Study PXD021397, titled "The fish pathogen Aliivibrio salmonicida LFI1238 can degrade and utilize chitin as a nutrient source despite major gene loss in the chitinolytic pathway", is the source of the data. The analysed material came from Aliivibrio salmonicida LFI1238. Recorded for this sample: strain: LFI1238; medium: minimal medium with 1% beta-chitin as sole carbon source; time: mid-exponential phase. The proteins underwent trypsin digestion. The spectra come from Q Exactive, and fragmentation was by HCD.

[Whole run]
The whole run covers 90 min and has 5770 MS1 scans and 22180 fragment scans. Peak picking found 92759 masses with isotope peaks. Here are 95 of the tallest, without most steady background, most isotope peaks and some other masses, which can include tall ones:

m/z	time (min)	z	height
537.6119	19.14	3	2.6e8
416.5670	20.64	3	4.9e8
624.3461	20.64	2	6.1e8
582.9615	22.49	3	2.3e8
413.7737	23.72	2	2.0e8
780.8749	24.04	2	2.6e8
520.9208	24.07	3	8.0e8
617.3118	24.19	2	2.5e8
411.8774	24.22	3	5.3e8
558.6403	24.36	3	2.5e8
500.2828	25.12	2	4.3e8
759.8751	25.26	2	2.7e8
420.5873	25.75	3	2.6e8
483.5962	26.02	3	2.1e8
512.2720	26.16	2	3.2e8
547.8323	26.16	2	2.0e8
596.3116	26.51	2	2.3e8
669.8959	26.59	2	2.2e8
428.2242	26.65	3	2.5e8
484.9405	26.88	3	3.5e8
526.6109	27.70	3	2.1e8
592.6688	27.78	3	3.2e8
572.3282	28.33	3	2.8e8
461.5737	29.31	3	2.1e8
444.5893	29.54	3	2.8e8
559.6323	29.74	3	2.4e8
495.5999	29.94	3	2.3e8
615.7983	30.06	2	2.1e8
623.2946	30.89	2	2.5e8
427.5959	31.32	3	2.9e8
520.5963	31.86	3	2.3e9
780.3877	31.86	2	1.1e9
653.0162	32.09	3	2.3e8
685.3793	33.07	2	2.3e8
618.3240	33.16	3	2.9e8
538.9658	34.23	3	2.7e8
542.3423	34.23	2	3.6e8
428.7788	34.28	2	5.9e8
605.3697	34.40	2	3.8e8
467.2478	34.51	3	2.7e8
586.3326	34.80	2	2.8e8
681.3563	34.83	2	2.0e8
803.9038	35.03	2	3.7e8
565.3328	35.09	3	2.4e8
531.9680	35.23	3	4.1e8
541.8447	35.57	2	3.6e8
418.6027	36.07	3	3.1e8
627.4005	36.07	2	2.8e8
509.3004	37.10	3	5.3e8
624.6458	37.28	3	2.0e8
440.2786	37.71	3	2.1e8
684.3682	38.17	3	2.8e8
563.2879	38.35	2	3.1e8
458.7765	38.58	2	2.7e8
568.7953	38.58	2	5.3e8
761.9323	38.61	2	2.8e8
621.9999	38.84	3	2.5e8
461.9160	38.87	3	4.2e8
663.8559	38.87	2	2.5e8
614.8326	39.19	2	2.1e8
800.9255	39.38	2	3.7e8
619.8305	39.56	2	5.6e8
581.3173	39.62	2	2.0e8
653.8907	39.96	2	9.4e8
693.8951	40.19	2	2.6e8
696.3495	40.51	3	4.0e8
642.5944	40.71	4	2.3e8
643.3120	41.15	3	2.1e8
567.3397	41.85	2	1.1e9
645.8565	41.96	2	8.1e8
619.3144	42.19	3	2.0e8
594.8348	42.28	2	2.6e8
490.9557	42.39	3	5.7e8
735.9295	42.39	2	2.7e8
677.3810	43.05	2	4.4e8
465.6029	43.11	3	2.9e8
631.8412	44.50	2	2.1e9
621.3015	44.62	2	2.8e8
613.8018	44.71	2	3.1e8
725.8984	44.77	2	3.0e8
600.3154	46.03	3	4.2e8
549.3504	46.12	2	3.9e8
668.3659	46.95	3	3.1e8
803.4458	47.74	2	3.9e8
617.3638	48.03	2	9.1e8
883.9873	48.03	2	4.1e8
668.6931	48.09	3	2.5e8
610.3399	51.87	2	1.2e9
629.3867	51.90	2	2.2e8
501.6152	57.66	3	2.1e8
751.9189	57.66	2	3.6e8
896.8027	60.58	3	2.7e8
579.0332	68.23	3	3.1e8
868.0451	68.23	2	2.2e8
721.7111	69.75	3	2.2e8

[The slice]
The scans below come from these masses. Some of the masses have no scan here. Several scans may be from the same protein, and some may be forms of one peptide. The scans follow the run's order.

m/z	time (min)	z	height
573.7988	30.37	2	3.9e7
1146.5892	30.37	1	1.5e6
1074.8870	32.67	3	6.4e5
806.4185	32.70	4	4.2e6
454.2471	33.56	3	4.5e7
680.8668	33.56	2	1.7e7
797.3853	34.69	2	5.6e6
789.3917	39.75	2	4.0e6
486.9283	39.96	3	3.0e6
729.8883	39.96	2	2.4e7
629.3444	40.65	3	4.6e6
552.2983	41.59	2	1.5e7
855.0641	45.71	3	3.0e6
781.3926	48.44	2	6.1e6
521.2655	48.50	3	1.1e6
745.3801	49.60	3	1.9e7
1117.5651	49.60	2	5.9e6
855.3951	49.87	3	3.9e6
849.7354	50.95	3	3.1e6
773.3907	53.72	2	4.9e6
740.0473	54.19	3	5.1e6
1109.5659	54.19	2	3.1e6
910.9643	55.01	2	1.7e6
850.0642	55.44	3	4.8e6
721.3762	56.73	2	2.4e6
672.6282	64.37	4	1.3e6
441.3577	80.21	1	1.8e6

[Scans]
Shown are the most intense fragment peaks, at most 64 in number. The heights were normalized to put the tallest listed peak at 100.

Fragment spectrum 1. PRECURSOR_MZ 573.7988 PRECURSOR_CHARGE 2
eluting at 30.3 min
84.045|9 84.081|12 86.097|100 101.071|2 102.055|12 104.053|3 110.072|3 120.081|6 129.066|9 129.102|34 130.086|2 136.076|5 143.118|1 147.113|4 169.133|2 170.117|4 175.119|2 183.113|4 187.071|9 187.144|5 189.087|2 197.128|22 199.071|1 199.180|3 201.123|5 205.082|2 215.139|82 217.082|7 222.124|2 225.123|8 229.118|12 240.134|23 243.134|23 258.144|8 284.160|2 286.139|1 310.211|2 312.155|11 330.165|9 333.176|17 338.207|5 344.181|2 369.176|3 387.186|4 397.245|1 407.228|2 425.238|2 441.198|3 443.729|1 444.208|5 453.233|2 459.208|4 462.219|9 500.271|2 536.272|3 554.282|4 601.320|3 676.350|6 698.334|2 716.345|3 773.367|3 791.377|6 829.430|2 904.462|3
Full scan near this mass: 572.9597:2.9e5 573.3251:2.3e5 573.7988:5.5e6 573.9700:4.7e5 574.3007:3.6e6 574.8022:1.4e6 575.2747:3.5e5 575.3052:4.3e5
Annotation: 84.045 E-H2O immonium, 84.081 K-NH3 immonium, 86.097 L/I immonium, 102.055 a1, 187.071 y2-H2O, 189.087 internal DT-CO, 199.071 internal DT-H2O, 201.123 internal LD-CO, 205.082 y2, 215.139 a2, 217.082 internal DT, 225.123 b2-H2O, 229.118 internal LD, 240.134 internal EK-H2O, 243.134 b2, 258.144 internal EK, 330.165 y6-NH3++, 333.176 y3, 338.207 b3-H2O, 344.181 internal TIE, 387.186 y7-H2O++, 443.729 y8-H2O++, 444.208 y4-H2O, 453.233 b4-H2O, 459.208 internal DTIE, 462.219 y4, 500.271 y9-H2O++, 554.282 b5-H2O, 676.350 y6, 773.367 y7-H2O, 791.377 y7, 904.462 y8
Rank 1: EILDTIEKEG (confidence 0.99)

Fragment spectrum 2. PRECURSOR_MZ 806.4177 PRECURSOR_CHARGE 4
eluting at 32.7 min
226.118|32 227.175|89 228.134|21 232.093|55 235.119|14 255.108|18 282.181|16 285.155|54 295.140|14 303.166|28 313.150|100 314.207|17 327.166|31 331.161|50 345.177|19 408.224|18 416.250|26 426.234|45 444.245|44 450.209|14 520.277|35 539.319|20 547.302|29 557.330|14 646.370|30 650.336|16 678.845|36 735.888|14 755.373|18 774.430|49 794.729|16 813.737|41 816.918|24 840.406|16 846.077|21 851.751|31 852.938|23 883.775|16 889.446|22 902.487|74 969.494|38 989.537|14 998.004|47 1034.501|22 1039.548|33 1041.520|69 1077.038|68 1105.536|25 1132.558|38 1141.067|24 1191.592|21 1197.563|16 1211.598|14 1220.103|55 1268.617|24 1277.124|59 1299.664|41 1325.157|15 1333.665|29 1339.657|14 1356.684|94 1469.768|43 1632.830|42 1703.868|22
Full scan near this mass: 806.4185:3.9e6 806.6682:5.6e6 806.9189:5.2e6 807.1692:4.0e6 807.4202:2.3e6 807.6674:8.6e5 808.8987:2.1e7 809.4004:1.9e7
Annotation: 227.175 b2, 228.134 internal LN, 232.093 internal SGS, 235.119 internal PH, 285.155 internal LNG, 313.150 internal ASGP, 314.207 b3, 331.161 internal SGSV, 345.177 internal ISGS, 520.277 y8++, 539.319 b6-H2O, 547.302 y4, 557.330 b6, 646.370 y5, 650.336 y10++, 678.845 y11++, 774.430 y6, 794.729 y21+++, 813.737 y22+++, 816.918 y13++, 851.751 y23+++, 889.446 y24+++, 902.487 y7, 969.494 y16++, 998.004 y17++, 1039.548 y8, 1041.520 y18++, 1077.038 y19++, 1132.558 y20-NH3++, 1141.067 y20++, 1191.592 y21++, 1211.598 y22-NH3++, 1220.103 y22++, 1268.617 y23-NH3++, 1277.124 y23++, 1299.664 y10, 1325.157 y24-NH3++, 1333.665 y24++, 1339.657 y11-NH3, 1356.684 y11, 1469.768 y12, 1632.830 y13, 1703.868 y14
Rank 1: IISGSVLNGTQASGPHAYLGPYHQQVC[Carbamidomethyl]VLR (confidence 0.99)

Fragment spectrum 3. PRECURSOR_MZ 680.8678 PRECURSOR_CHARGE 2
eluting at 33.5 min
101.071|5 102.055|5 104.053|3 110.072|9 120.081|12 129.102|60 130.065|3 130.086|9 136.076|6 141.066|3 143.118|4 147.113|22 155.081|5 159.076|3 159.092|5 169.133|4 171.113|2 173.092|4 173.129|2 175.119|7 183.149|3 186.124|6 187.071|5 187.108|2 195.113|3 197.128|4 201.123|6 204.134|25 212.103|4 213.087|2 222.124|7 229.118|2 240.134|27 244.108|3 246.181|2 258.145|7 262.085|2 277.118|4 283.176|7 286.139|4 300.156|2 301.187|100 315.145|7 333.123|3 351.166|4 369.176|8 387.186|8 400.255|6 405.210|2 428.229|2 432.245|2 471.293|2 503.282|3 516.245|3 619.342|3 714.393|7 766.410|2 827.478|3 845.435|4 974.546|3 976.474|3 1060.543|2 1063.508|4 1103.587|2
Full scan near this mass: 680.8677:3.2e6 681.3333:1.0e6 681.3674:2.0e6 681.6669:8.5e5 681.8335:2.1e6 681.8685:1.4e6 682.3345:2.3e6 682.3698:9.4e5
Annotation: 102.055 a1, 120.081 F immonium, 129.102 y1-H2O, 130.086 y1-NH3, 143.118 internal LG-CO, 147.113 y1, 155.081 internal PG, 159.092 W immonium, 169.133 internal VP-CO, 171.113 internal LG, 186.124 y2-H2O, 187.108 y2-NH3, 197.128 internal VP, 204.134 y2, 240.134 b2-H2O, 244.108 internal GW, 258.145 b2, 277.118 internal EF, 283.176 y3-H2O, 301.187 y3, 315.145 internal GWA, 369.176 b3-H2O, 387.186 b3, 400.255 y4, 428.229 internal LGWA, 471.293 y5, 516.245 b4-H2O, 714.393 y7, 827.478 y8, 974.546 y9, 1060.543 b9, 1103.587 y10
Rank 1: EKEFLGWAVPGK (confidence 0.99)
Probably mixed in: M[Oxidation]NALVASTSQEQFTLTER, charge 3, m/z 681.33; its peaks: 175.119 y1, 262.085 b2, 333.123 b3, 405.210 y3, 619.342 y5, 766.410 y6

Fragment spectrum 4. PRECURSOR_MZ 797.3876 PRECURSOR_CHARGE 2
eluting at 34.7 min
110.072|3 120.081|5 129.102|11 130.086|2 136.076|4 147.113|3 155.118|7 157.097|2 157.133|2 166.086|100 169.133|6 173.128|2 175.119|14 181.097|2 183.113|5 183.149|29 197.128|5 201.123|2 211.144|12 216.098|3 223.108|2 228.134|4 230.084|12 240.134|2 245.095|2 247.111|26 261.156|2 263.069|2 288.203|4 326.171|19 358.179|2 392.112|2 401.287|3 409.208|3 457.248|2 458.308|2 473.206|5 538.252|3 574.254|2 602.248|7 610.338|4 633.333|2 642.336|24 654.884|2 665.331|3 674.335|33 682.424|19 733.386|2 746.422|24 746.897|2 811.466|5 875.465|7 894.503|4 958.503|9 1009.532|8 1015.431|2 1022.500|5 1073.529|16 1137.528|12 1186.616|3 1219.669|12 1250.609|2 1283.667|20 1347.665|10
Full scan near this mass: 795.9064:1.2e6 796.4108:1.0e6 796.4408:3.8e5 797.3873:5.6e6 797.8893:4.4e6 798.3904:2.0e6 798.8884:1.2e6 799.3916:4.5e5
Annotation: 175.119 y1, 183.113 b2-CH4SO, 247.111 b2, 288.203 y2, 326.171 internal PLD, 358.179 internal M[Oxidation]PL, 401.287 y3, 457.248 b4, 473.206 internal M[Oxidation]PLD, 665.331 y11-H2O++, 674.335 y11++, 1022.500 y8, 1137.528 y9, 1250.609 y10, 1347.665 y11
Rank 1: VM[Oxidation]PLDM[Dioxidation]EPTMLLR (confidence 0.60) / VM[Oxidation]PLDMEPTM[Dioxidation]LLR (confidence 0.30)

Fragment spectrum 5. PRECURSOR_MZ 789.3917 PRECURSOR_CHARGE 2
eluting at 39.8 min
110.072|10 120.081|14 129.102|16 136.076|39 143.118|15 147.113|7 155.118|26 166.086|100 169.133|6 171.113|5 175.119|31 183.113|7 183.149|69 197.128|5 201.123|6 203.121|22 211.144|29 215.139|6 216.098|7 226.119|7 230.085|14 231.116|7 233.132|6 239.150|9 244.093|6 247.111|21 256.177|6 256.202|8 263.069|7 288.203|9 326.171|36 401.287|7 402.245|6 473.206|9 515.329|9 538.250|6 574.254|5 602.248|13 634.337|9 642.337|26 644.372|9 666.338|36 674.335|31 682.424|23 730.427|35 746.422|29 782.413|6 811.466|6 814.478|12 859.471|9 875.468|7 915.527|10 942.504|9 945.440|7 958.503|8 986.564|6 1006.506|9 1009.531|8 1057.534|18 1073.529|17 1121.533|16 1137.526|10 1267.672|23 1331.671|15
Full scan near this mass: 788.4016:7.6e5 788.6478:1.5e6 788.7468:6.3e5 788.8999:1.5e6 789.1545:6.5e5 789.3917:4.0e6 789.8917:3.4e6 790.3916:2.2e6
Annotation: 175.119 y1, 183.113 b2-CH4SO, 247.111 b2, 288.203 y2, 401.287 y3, 634.337 y11-CH4SO++, 666.338 y11++, 730.427 y6, 859.471 y7, 942.504 y8-CH4SO, 1006.506 y8, 1057.534 y9-CH4SO, 1121.533 y9, 1267.672 y11-CH4SO, 1331.671 y11
Rank 1: VM[Oxidation]PLDM[Oxidation]EPTMLLR (confidence 0.95)

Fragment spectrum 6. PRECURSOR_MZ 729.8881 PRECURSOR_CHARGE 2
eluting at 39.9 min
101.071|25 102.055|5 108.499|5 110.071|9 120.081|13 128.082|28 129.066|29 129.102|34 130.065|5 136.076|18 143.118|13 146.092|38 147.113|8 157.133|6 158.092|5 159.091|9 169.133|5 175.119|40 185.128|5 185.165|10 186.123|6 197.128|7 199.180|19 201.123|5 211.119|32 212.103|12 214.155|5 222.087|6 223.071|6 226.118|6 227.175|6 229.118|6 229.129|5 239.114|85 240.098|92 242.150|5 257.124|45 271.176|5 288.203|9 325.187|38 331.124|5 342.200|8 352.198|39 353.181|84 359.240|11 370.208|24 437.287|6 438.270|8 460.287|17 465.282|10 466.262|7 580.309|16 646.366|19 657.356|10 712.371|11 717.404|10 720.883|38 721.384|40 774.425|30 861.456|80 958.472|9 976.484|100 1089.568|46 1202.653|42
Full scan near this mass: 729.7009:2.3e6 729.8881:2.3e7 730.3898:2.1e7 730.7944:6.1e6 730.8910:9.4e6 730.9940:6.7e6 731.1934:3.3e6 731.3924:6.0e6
Annotation: 101.071 a1, 129.066 internal GA, 157.133 internal AL-CO, 158.092 y1-NH3, 159.091 W immonium, 175.119 y1, 185.128 internal AL, 199.180 internal LI-CO, 201.123 internal ID-CO, 214.155 internal QL-CO, 227.175 internal LI, 229.118 internal ID, 229.129 a2, 239.114 b2-H2O, 240.098 b2-NH3, 242.150 internal QL, 257.124 b2, 271.176 y2-NH3, 288.203 y2, 331.124 internal DSGA, 342.200 internal LID, 352.198 b3-H2O, 353.181 b3-NH3, 359.240 y3, 370.208 b3, 460.287 y4, 465.282 b4-H2O, 466.262 b4-NH3, 580.309 b5-H2O, 646.366 y5, 717.404 y6, 720.883 parent-H2O++, 721.384 parent-H2O++ isotope, 774.425 y7, 861.456 y8, 958.472 y9-H2O, 976.484 y9, 1089.568 y10, 1202.653 y11
Rank 1: QQLIDSGAWTALR (confidence 0.99)

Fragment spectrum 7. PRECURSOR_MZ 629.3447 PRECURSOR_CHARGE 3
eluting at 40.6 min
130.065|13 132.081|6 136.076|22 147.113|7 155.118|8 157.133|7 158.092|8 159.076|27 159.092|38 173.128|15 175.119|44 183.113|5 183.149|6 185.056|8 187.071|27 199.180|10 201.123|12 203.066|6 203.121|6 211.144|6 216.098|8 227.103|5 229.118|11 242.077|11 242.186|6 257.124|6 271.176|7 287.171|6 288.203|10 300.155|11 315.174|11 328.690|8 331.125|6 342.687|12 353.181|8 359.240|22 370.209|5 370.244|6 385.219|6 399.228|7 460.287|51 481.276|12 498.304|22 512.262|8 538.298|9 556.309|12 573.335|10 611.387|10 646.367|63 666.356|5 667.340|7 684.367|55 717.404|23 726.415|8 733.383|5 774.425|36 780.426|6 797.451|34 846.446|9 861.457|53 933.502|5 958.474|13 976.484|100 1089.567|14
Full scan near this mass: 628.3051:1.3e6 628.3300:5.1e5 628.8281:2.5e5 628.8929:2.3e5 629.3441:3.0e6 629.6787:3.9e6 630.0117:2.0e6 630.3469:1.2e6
Relative to scan 6, this peptide measures about 427.25 Da heavier. Recurring here: scan 6's y3, y4, y5, y6, y7, y8, y9 and y10. Moved by the same mass: scan 6's b2 to 684.367 (b6 here), b3 to 797.451 (b7 here).
Annotation: 158.092 y1-NH3, 159.076 a2, 159.092 W immonium, 175.119 y1, 185.056 internal DS-H2O, 187.071 b2, 201.123 internal ID-CO, 203.066 internal DS, 216.098 internal SGA, 229.118 internal ID, 242.186 internal IK, 257.124 internal QQ, 271.176 y2-NH3, 288.203 y2, 300.155 b3, 315.174 y5-NH3++, 331.125 internal DSGA, 342.687 b6++, 359.240 y3, 370.209 internal QQL, 370.244 internal IKQ, 385.219 internal KQQ, 399.228 b7++, 460.287 y4, 498.304 internal IKQQ, 538.298 b5-H2O, 556.309 b5, 646.367 y5, 666.356 b6-H2O, 667.340 b6-NH3, 684.367 b6, 717.404 y6, 774.425 y7, 780.426 b7-NH3, 797.451 b7, 861.457 y8, 958.474 y9-H2O, 976.484 y9, 1089.567 y10
Rank 1: DAIKQQLIDSGAWTALR (confidence 0.99)

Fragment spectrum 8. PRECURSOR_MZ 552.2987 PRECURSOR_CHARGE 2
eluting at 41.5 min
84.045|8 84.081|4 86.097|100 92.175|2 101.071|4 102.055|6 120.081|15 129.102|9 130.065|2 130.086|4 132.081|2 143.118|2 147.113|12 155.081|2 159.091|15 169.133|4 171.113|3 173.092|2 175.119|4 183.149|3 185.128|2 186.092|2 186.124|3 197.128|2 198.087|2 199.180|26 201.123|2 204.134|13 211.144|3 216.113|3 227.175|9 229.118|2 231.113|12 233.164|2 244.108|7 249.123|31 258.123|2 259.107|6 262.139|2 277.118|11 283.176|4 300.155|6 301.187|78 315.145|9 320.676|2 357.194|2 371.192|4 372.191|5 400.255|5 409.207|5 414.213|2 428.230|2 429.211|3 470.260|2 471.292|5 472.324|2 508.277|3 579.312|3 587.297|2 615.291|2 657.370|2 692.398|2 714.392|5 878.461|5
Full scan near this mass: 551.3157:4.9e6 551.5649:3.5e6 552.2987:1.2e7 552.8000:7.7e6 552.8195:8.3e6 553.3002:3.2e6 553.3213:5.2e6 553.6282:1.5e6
Relative to scan 3, this peptide measures about 257.14 Da lighter. Recurring here: scan 3's y1, y2, y3, y4, y5 and y7.
Annotation: 84.045 E-H2O immonium, 84.081 K-NH3 immonium, 86.097 L/I immonium, 102.055 a1, 120.081 F immonium, 129.102 y1-H2O, 130.086 y1-NH3, 143.118 internal LG-CO, 147.113 y1, 155.081 internal PG, 159.091 W immonium, 169.133 internal VP-CO, 171.113 internal LG, 186.124 y2-H2O, 197.128 internal VP, 204.134 y2, 216.113 internal GW-CO, 244.108 internal GW, 249.123 a2, 258.123 internal WA, 259.107 b2-H2O, 277.118 b2, 283.176 y3-H2O, 301.187 y3, 315.145 internal GWA, 320.676 y6-NH3++, 357.194 internal LGW, 372.191 b3-H2O, 400.255 y4, 414.213 internal GWAV, 428.230 internal LGWA, 429.211 b4-H2O, 471.292 y5, 615.291 b5-H2O, 657.370 y6, 714.392 y7
Rank 1: EFLGWAVPGK (confidence 0.99)

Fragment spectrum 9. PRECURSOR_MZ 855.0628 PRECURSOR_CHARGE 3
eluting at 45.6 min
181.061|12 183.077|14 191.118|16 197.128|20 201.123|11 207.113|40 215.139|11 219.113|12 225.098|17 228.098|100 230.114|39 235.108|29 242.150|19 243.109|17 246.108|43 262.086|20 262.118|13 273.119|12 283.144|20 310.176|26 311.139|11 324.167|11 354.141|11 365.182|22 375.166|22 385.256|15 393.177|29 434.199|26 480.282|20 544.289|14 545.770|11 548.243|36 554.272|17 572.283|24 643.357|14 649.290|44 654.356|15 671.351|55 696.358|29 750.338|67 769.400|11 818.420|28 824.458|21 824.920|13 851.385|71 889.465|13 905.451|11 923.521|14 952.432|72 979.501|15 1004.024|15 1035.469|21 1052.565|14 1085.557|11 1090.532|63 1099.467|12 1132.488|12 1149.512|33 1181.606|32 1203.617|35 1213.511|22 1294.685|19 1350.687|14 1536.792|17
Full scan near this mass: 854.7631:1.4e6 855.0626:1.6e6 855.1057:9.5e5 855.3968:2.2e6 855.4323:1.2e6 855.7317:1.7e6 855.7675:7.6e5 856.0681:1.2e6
Annotation: 201.123 internal LS, 207.113 a2, 225.098 internal SH, 235.108 b2, 242.150 internal QL, 262.086 internal NM[Oxidation], 262.118 internal FN, 273.119 y2-NH3, 324.167 internal SHV, 434.199 y4, 544.289 a5, 545.770 b10++, 548.243 y5, 554.272 b5-H2O, 572.283 b5, 643.357 a6, 649.290 y6, 671.351 b6, 750.338 y7, 818.420 b7, 851.385 y8, 905.451 b8, 952.432 y9, 1035.469 y10-CH4SO, 1090.532 b10, 1099.467 y10, 1149.512 y11-CH4SO, 1203.617 b11, 1213.511 y11, 1350.687 b12
Rank 1: SFLSHVFSGQLFNM[Oxidation]TTTTNGSDR (confidence 0.90)
Probably mixed in: SSAFYTQIQNQIEEVKSEGLYK, charge 3, m/z 854.76; its peaks: 246.108 b3, 310.176 y2, 393.177 b4, 480.282 y4, 696.358 y6, 923.521 y8, 1052.565 y9, 1181.606 y10, 1294.685 y11, 1536.792 y13

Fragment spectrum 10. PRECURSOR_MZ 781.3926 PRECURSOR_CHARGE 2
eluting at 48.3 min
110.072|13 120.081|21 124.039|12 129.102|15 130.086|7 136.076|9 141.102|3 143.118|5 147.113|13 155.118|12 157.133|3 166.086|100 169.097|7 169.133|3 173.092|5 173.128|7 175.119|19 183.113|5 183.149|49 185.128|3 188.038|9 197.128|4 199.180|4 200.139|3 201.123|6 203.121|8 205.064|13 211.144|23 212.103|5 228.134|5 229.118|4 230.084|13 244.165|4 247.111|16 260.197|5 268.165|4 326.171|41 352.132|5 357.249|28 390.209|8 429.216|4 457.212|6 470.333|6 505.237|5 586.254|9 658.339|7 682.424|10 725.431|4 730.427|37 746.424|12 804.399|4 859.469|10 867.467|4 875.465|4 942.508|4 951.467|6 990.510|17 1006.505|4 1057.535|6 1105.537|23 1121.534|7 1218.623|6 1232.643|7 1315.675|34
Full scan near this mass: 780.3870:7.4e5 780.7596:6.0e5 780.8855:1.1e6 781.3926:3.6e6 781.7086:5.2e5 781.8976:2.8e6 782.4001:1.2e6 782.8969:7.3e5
Compared with scan 5, the neutral mass is about 16.00 Da lighter. Recurring here: that scan's b2, y1, y6 and y7. Shifted by that mass, divided by the ion's charge: that scan's y8 to 990.510, y9 to 1105.537, y11 to 1315.675, y11++ to 658.339.
Annotation: 175.119 y1, 183.113 b2-CH4SO, 247.111 b2, 326.171 internal PLD, 457.212 internal PLDM, 586.254 internal PLDME, 658.339 y11++, 730.427 y6, 859.469 y7, 990.510 y8, 1105.537 y9, 1218.623 y10, 1315.675 y11
Rank 1: VM[Oxidation]PLDMEPTMLLR (confidence 0.99)

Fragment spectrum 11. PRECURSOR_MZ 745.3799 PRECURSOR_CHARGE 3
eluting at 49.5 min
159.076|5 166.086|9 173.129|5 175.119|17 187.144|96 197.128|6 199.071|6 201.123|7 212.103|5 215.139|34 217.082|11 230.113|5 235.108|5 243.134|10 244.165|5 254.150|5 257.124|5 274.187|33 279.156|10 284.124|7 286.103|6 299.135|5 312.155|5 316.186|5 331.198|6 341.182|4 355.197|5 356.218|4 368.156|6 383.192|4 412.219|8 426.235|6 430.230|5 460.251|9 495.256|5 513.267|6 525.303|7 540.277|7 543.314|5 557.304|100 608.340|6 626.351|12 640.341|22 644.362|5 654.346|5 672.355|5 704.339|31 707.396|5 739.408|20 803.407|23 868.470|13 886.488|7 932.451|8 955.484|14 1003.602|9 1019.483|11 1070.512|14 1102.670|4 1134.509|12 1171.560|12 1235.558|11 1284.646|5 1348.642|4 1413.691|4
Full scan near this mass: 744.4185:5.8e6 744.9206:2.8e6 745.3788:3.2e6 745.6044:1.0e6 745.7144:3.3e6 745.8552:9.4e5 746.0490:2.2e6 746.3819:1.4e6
Annotation: 159.076 internal TG, 173.129 internal SL-CO, 175.119 y1, 187.144 a2, 197.128 b2-H2O, 199.071 internal TD-H2O, 201.123 internal SL, 212.103 internal TGA-H2O, 215.139 b2, 217.082 internal TD, 230.113 internal TGA, 243.134 internal LE, 274.187 y2, 279.156 y5++, 284.124 internal PGE, 316.186 b3, 355.197 b4-H2O, 356.218 internal LLE, 383.192 internal PGEV, 426.235 b5-H2O, 460.251 y4, 513.267 b6-H2O, 540.277 y5-NH3, 557.304 y5, 626.351 b7-H2O, 640.341 y6-CH4SO, 644.362 b7, 704.339 y6, 739.408 y7-CH4SO, 803.407 y7, 868.470 b9-H2O, 886.488 b9, 932.451 y8, 955.484 y9-CH4SO, 1019.483 y9, 1070.512 y10-CH4SO, 1134.509 y10, 1171.560 y11-CH4SO, 1235.558 y11, 1284.646 y12-CH4SO, 1348.642 y12, 1413.691 y13-CH4SO
Rank 1: TITGASLLELTDSEVM[Oxidation]PGEVR (confidence 0.99)

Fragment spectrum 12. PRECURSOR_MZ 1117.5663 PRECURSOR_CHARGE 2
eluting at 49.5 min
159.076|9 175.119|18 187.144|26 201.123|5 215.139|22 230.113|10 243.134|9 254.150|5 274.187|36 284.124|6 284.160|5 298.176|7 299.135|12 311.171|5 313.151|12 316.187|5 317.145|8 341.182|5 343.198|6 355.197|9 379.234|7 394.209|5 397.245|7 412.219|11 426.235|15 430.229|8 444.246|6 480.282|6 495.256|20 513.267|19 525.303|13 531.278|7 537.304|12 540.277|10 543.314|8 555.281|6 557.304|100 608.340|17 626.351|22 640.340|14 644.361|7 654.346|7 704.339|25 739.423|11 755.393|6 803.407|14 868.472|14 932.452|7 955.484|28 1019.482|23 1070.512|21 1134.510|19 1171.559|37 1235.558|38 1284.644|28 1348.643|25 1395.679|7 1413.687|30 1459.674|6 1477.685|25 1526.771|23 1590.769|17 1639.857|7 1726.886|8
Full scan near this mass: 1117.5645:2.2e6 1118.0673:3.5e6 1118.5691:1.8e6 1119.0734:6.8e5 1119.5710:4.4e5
Same neutral mass as scan 11, in a different charge state and at about the same time. Shared peaks include that scan's y5, y6, y7, y8, y9, y10, y11 and y12.
Annotation: 159.076 internal TG, 175.119 y1, 187.144 a2, 201.123 internal SL, 215.139 b2, 230.113 internal TGA, 243.134 internal LE, 274.187 y2, 284.124 internal PGE, 298.176 b3-H2O, 316.187 b3, 317.145 internal TGAS, 343.198 internal ITGA, 355.197 b4-H2O, 426.235 b5-H2O, 444.246 b5, 513.267 b6-H2O, 531.278 b6, 540.277 y5-NH3, 557.304 y5, 626.351 b7-H2O, 640.340 y6-CH4SO, 644.361 b7, 704.339 y6, 803.407 y7, 868.472 b9-H2O, 932.452 y8, 955.484 y9-CH4SO, 1019.482 y9, 1070.512 y10-CH4SO, 1134.510 y10, 1171.559 y11-CH4SO, 1235.558 y11, 1284.644 y12-CH4SO, 1348.643 y12, 1413.687 y13-CH4SO, 1459.674 y13-H2O, 1477.685 y13, 1526.771 y14-CH4SO, 1590.769 y14, 1639.857 y15-CH4SO, 1726.886 y16-CH4SO
Rank 1: TITGASLLELTDSEVM[Oxidation]PGEVR (confidence 0.99)

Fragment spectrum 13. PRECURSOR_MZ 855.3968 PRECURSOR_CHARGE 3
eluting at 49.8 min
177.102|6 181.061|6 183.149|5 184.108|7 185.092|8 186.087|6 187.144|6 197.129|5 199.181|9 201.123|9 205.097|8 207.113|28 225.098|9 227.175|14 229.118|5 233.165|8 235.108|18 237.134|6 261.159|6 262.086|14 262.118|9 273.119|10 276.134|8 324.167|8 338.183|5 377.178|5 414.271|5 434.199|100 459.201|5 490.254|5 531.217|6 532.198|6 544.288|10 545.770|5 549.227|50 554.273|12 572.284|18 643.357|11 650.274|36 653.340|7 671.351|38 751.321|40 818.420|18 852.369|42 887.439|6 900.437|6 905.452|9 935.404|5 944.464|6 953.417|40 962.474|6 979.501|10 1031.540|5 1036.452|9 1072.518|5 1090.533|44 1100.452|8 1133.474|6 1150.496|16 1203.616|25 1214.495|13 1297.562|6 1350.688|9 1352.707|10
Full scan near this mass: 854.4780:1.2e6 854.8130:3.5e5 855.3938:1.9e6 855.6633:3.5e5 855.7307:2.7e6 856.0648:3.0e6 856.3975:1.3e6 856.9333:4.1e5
Against scan 9, the neutral mass is about 1.00 Da heavier. Shared peaks include scan 9's b6, b7, b8, b10, b10++, b11, b12 and y4. Moved by the same mass: that scan's y8 to 852.369, y9 to 953.417, y10 to 1100.452, y11 to 1214.495.
Annotation: 186.087 internal GQ, 201.123 internal LS, 207.113 a2, 225.098 internal SH, 233.165 internal FL-CO, 235.108 b2, 237.134 internal HV, 261.159 internal FL, 262.086 internal NM[Oxidation], 262.118 internal FN, 273.119 y2-NH3, 324.167 internal SHV, 338.183 internal LSH, 377.178 y3, 434.199 y4, 531.217 y5-H2O, 532.198 y5-NH3, 544.288 a5, 545.770 b10++, 549.227 y5, 554.273 b5-H2O, 572.284 b5, 643.357 a6, 650.274 y6, 653.340 b6-H2O, 671.351 b6, 751.321 y7, 818.420 b7, 852.369 y8, 887.439 b8-H2O, 905.452 b8, 935.404 y9-H2O, 944.464 b9-H2O, 953.417 y9, 962.474 b9, 1036.452 y10-CH4SO, 1072.518 b10-H2O, 1090.533 b10, 1100.452 y10, 1150.496 y11-CH4SO, 1203.616 b11, 1214.495 y11, 1297.562 y12-CH4SO, 1350.688 b12
Rank 1: SFLSHVFSGQLFNM[Oxidation]TTTTN[Deamidated]GSDR (confidence 0.99)

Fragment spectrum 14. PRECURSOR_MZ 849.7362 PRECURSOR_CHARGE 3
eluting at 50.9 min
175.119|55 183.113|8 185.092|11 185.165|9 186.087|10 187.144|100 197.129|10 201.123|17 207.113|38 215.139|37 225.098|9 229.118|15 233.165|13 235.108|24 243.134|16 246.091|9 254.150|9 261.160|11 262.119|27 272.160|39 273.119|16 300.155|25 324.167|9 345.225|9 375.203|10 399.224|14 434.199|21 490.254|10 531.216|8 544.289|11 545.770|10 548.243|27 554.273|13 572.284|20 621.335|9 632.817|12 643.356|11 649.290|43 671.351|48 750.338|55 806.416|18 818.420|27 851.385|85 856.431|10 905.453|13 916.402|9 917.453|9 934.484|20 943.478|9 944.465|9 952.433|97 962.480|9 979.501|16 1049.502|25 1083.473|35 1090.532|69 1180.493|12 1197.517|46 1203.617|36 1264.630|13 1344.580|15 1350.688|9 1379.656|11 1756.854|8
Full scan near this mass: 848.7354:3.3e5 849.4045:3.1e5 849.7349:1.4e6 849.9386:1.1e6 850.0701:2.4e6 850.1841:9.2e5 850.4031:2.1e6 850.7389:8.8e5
Compared with scan 9, the neutral mass is about 15.98 Da lighter. The peaks in common include that scan's b11, b12, y4, y5, y6, y7, y8 and y9. Moved by the same mass: scan 9's y10 to 1083.473, y11 to 1197.517.
Annotation: 175.119 y1, 183.113 internal LS-H2O, 186.087 internal GQ, 201.123 internal LS, 207.113 a2, 225.098 internal SH, 233.165 internal FL-CO, 235.108 b2, 246.091 internal NM, 261.160 internal FL, 262.119 internal FN, 273.119 y2-NH3, 324.167 internal SHV, 375.203 internal LFN, 434.199 y4, 531.216 y5-NH3, 544.289 a5, 545.770 b10++, 548.243 y5, 554.273 b5-H2O, 572.284 b5, 643.356 a6, 649.290 y6, 671.351 b6, 750.338 y7, 818.420 b7, 851.385 y8, 905.453 b8, 934.484 a9, 944.465 b9-H2O, 952.433 y9, 962.480 b9, 1083.473 y10, 1090.532 b10, 1180.493 y11-NH3, 1197.517 y11, 1203.617 b11, 1344.580 y12, 1350.688 b12
Rank 1: SFLSHVFSGQLFNMTTTTNGSDR (confidence 0.99)

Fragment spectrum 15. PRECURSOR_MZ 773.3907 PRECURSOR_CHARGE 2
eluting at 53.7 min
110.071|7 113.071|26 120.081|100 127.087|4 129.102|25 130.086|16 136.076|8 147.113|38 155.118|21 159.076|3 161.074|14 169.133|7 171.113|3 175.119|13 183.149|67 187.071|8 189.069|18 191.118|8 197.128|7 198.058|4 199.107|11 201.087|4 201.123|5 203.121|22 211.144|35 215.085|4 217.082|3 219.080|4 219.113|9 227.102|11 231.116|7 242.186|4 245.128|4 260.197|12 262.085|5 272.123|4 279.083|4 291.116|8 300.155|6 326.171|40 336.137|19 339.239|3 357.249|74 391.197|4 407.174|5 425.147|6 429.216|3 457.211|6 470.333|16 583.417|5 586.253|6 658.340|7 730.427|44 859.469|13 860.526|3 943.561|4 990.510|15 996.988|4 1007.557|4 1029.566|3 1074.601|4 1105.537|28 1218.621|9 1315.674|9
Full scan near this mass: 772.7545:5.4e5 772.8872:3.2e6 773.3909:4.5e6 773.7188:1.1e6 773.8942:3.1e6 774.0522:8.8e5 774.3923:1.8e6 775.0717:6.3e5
Against scan 10, this peptide measures about 16.00 Da lighter. Shared peaks include scan 10's y1, y6, y7, y8, y9, y10, y11 and y11++.
Annotation: 175.119 y1, 203.121 a2, 231.116 b2, 658.340 y11++, 730.427 y6, 859.469 y7, 990.510 y8, 1105.537 y9, 1218.621 y10, 1315.674 y11
Rank 1: VMPLDMEPTMLLR (confidence 0.90)
Probably mixed in: GMFAMM[Oxidation]NYLLPLK, charge 2, m/z 772.89; its peaks: 147.113 y1, 189.069 b2, 260.197 y2, 336.137 b3, 357.249 y3, 407.174 b4, 470.333 y4, 583.417 y5, 860.526 y7, 1007.557 y8

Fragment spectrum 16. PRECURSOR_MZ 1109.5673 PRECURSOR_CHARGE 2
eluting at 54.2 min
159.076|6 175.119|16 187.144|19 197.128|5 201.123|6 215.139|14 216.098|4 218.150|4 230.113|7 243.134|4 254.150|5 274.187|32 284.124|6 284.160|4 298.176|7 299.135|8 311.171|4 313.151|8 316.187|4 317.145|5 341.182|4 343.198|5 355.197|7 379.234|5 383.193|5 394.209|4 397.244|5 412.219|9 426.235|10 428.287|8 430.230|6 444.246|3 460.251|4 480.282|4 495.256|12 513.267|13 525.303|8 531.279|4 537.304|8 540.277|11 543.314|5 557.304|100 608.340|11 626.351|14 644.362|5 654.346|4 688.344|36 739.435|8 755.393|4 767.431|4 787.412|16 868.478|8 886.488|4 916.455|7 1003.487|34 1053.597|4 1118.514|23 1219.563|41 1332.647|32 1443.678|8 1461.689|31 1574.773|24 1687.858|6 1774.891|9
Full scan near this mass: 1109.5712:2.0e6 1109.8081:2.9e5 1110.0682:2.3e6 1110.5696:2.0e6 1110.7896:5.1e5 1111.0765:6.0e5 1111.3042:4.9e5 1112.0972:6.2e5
Against scan 11, this peptide measures about 16.00 Da lighter. Recurring here: that scan's b2, b3, b7, b9, y1, y2, y4 and y5. Moved by the same mass: scan 11's y6 to 688.344, y7 to 787.412, y8 to 916.455, y9 to 1003.487, y10 to 1118.514.
Annotation: 159.076 internal TG, 175.119 y1, 187.144 a2, 197.128 b2-H2O, 201.123 internal SL, 215.139 b2, 216.098 internal GAS, 230.113 internal TGA, 243.134 internal LE, 274.187 y2, 284.124 internal PGE, 298.176 b3-H2O, 316.187 b3, 317.145 internal TGAS, 343.198 internal ITGA, 355.197 b4-H2O, 383.193 internal PGEV, 426.235 b5-H2O, 444.246 b5, 460.251 y4, 513.267 b6-H2O, 531.279 b6, 540.277 y5-NH3, 557.304 y5, 626.351 b7-H2O, 644.362 b7, 688.344 y6, 739.435 b8-H2O, 787.412 y7, 868.478 b9-H2O, 886.488 b9, 916.455 y8, 1003.487 y9, 1118.514 y10, 1219.563 y11, 1332.647 y12, 1443.678 y13-H2O, 1461.689 y13, 1574.773 y14, 1687.858 y15, 1774.891 y16
Rank 1: TITGASLLELTDSEVMPGEVR (confidence 0.99)

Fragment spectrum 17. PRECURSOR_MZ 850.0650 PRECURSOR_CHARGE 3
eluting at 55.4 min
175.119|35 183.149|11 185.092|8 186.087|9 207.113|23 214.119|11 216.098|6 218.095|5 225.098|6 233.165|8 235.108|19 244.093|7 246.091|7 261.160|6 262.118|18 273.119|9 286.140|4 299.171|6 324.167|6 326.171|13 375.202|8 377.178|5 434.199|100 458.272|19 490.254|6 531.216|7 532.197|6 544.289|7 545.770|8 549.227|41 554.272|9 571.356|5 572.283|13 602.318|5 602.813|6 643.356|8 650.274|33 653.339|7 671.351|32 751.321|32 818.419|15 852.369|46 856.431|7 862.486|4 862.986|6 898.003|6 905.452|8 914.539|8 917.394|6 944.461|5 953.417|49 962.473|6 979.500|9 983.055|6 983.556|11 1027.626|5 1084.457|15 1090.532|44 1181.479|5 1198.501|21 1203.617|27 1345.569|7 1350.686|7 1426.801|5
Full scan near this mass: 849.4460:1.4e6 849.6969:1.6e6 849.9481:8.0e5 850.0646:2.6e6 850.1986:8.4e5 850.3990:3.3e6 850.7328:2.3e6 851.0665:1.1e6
Compared with scan 14, the neutral mass is about 0.99 Da heavier. Shared peaks include scan 14's b8, b9, b10, b10++, b11, b12, y1 and y4. Moved by the same mass: that scan's y5 to 549.227, y6 to 650.274, y7 to 751.321, y8 to 852.369, y9 to 953.417.
Annotation: 175.119 y1, 186.087 internal GQ, 207.113 a2, 218.095 internal NM-CO, 225.098 internal SH, 233.165 internal FL-CO, 235.108 b2, 246.091 internal NM, 261.160 internal FL, 262.118 internal FN, 273.119 y2-NH3, 299.171 internal GQL, 324.167 internal SHV, 375.202 internal LFN, 377.178 y3, 434.199 y4, 531.216 y5-H2O, 532.197 y5-NH3, 544.289 a5, 545.770 b10++, 549.227 y5, 554.272 b5-H2O, 572.283 b5, 643.356 a6, 650.274 y6, 653.339 b6-H2O, 671.351 b6, 751.321 y7, 818.419 b7, 852.369 y8, 905.452 b8, 944.461 b9-H2O, 953.417 y9, 962.473 b9, 1084.457 y10, 1090.532 b10, 1181.479 y11-NH3, 1198.501 y11, 1203.617 b11, 1345.569 y12, 1350.686 b12
Rank 1: SFLSHVFSGQLFNMTTTTN[Deamidated]GSDR (confidence 0.99)

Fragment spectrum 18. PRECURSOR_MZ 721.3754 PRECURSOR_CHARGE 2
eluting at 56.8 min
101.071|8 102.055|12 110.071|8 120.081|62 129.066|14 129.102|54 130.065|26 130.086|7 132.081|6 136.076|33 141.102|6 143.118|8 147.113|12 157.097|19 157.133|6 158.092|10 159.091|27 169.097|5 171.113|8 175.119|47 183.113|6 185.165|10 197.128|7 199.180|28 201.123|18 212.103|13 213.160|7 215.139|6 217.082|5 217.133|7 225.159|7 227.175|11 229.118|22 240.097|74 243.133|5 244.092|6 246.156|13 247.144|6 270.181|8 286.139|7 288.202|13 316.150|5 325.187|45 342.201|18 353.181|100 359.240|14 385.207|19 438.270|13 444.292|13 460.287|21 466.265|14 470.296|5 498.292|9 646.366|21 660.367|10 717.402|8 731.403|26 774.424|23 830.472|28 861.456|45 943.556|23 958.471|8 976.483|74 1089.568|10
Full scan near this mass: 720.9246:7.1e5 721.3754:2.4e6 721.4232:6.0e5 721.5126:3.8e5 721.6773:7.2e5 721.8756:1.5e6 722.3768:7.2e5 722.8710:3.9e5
Compared with scan 6, the neutral mass is about 17.03 Da lighter. Shared peaks include scan 6's y3, y4, y5, y6, y7, y8, y9 and y10. Shifted by that mass: scan 6's b2 to 240.097, b3 to 353.181.
Annotation: 101.071 Q immonium, 129.066 internal GA, 158.092 y1-NH3, 159.091 W immonium, 175.119 y1, 199.180 internal LI-CO, 201.123 internal ID-CO, 212.103 a2, 227.175 internal LI, 229.118 internal ID, 240.097 b2, 288.202 y2, 316.150 internal IDS, 325.187 a3, 342.201 internal LID, 353.181 b3, 359.240 y3, 438.270 a4, 460.287 y4, 466.265 b4, 646.366 y5, 717.402 y6, 774.424 y7, 861.456 y8, 958.471 y9-H2O, 976.483 y9, 1089.568 y10
Rank 1: [Gln->pyro-Glu]-QQLIDSGAWTALR (confidence 0.99)

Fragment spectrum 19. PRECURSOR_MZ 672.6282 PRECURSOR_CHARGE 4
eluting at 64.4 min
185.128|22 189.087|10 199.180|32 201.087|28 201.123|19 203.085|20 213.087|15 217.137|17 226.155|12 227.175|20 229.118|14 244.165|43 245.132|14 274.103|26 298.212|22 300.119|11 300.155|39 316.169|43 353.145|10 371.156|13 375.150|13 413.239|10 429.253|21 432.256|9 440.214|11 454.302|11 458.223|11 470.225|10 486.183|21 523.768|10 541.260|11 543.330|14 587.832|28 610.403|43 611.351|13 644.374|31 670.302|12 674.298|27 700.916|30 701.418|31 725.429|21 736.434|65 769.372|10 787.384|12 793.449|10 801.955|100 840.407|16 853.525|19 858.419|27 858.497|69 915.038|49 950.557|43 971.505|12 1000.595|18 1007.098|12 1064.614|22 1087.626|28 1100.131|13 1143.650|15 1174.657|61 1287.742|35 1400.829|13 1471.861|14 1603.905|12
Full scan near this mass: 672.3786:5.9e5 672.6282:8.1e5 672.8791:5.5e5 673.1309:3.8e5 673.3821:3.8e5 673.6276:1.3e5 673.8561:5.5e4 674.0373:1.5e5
Annotation: 185.128 internal LA, 189.087 internal TS, 199.180 internal LI-CO, 201.087 internal AE, 201.123 internal LS, 203.085 internal MA, 217.137 internal IM-CO, 226.155 y2-H2O, 227.175 internal LI, 229.118 internal DL, 244.165 y2, 245.132 internal IM, 274.103 internal SAD, 298.212 internal LAL, 300.155 b3, 316.169 internal IMA, 375.150 internal TSAD, 413.239 internal DLAL, 429.253 internal ALIM, 454.302 y4, 470.225 b5-H2O, 541.260 b6-H2O, 587.832 y10++, 610.403 y5, 644.374 y11++, 674.298 b7, 700.916 y12++, 701.418 y12++ isotope, 725.429 y6, 736.434 y13++, 769.372 b8-H2O, 787.384 b8, 793.449 y14-NH3++, 801.955 y14++, 840.407 b9-H2O, 853.525 y7, 858.419 b9, 858.497 y15++, 915.038 y16++, 950.557 y17++, 971.505 b10, 1000.595 y8, 1007.098 y18++, 1064.614 y19++, 1087.626 y9, 1100.131 y20++, 1143.650 y21++, 1174.657 y10, 1287.742 y11, 1400.829 y12, 1471.861 y13
Rank 1: VAETSADLALIMALLSSFKDRPLPK as its M+1 isotope (confidence 0.99)

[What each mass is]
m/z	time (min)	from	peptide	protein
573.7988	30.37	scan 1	EILDTIEKEG	nqrA
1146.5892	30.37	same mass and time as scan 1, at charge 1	EILDTIEKEG	nqrA
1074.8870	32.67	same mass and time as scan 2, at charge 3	IISGSVLNGTQASGPHAYLGPYHQQVC[Carbamidomethyl]VLR	nqrA
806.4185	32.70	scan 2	IISGSVLNGTQASGPHAYLGPYHQQVC[Carbamidomethyl]VLR	nqrA
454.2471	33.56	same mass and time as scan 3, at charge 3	EKEFLGWAVPGK	nqrA
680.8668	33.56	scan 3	EKEFLGWAVPGK	nqrA
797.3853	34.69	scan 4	VM[Oxidation]PLDM[Dioxidation]EPTMLLR (site uncertain)	nqrA
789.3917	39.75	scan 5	VM[Oxidation]PLDM[Oxidation]EPTMLLR	nqrA
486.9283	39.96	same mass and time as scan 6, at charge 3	QQLIDSGAWTALR	nqrA
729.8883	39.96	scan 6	QQLIDSGAWTALR	nqrA
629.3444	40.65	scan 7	DAIKQQLIDSGAWTALR	nqrA
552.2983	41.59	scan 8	EFLGWAVPGK	nqrA
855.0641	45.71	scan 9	SFLSHVFSGQLFNM[Oxidation]TTTTNGSDR	nqrA
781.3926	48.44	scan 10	VM[Oxidation]PLDMEPTMLLR	nqrA
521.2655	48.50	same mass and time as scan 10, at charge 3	VM[Oxidation]PLDMEPTMLLR	nqrA
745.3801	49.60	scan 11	TITGASLLELTDSEVM[Oxidation]PGEVR	nqrA
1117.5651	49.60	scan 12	TITGASLLELTDSEVM[Oxidation]PGEVR	nqrA
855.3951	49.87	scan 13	SFLSHVFSGQLFNM[Oxidation]TTTTN[Deamidated]GSDR	nqrA
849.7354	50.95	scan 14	SFLSHVFSGQLFNMTTTTNGSDR	nqrA
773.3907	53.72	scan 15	VMPLDMEPTMLLR	nqrA
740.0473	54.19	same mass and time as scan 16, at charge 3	TITGASLLELTDSEVMPGEVR	nqrA
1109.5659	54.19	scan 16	TITGASLLELTDSEVMPGEVR	nqrA
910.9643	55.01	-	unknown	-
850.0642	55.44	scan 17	SFLSHVFSGQLFNMTTTTN[Deamidated]GSDR	nqrA
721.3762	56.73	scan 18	[Gln->pyro-Glu]-QQLIDSGAWTALR	nqrA
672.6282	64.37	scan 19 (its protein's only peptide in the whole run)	VAETSADLALIMALLSSFKDRPLPK as its M+1 isotope	radA (rests on one peptide)
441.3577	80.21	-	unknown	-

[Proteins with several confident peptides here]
- Scans 1, 2, 3, 4, 5, 6, 7, 8, 9, 10, 11, 12, 13, 14, 15, 16, 17 and 18: 9 peptides of Na(+)-translocating NADH-quinone reductase subunit A (nqrA, B6EIC3). These scans cover residues 116-132, 277-327, 331-342, 350-372, 383-395 and 437-446 of its 446 residues.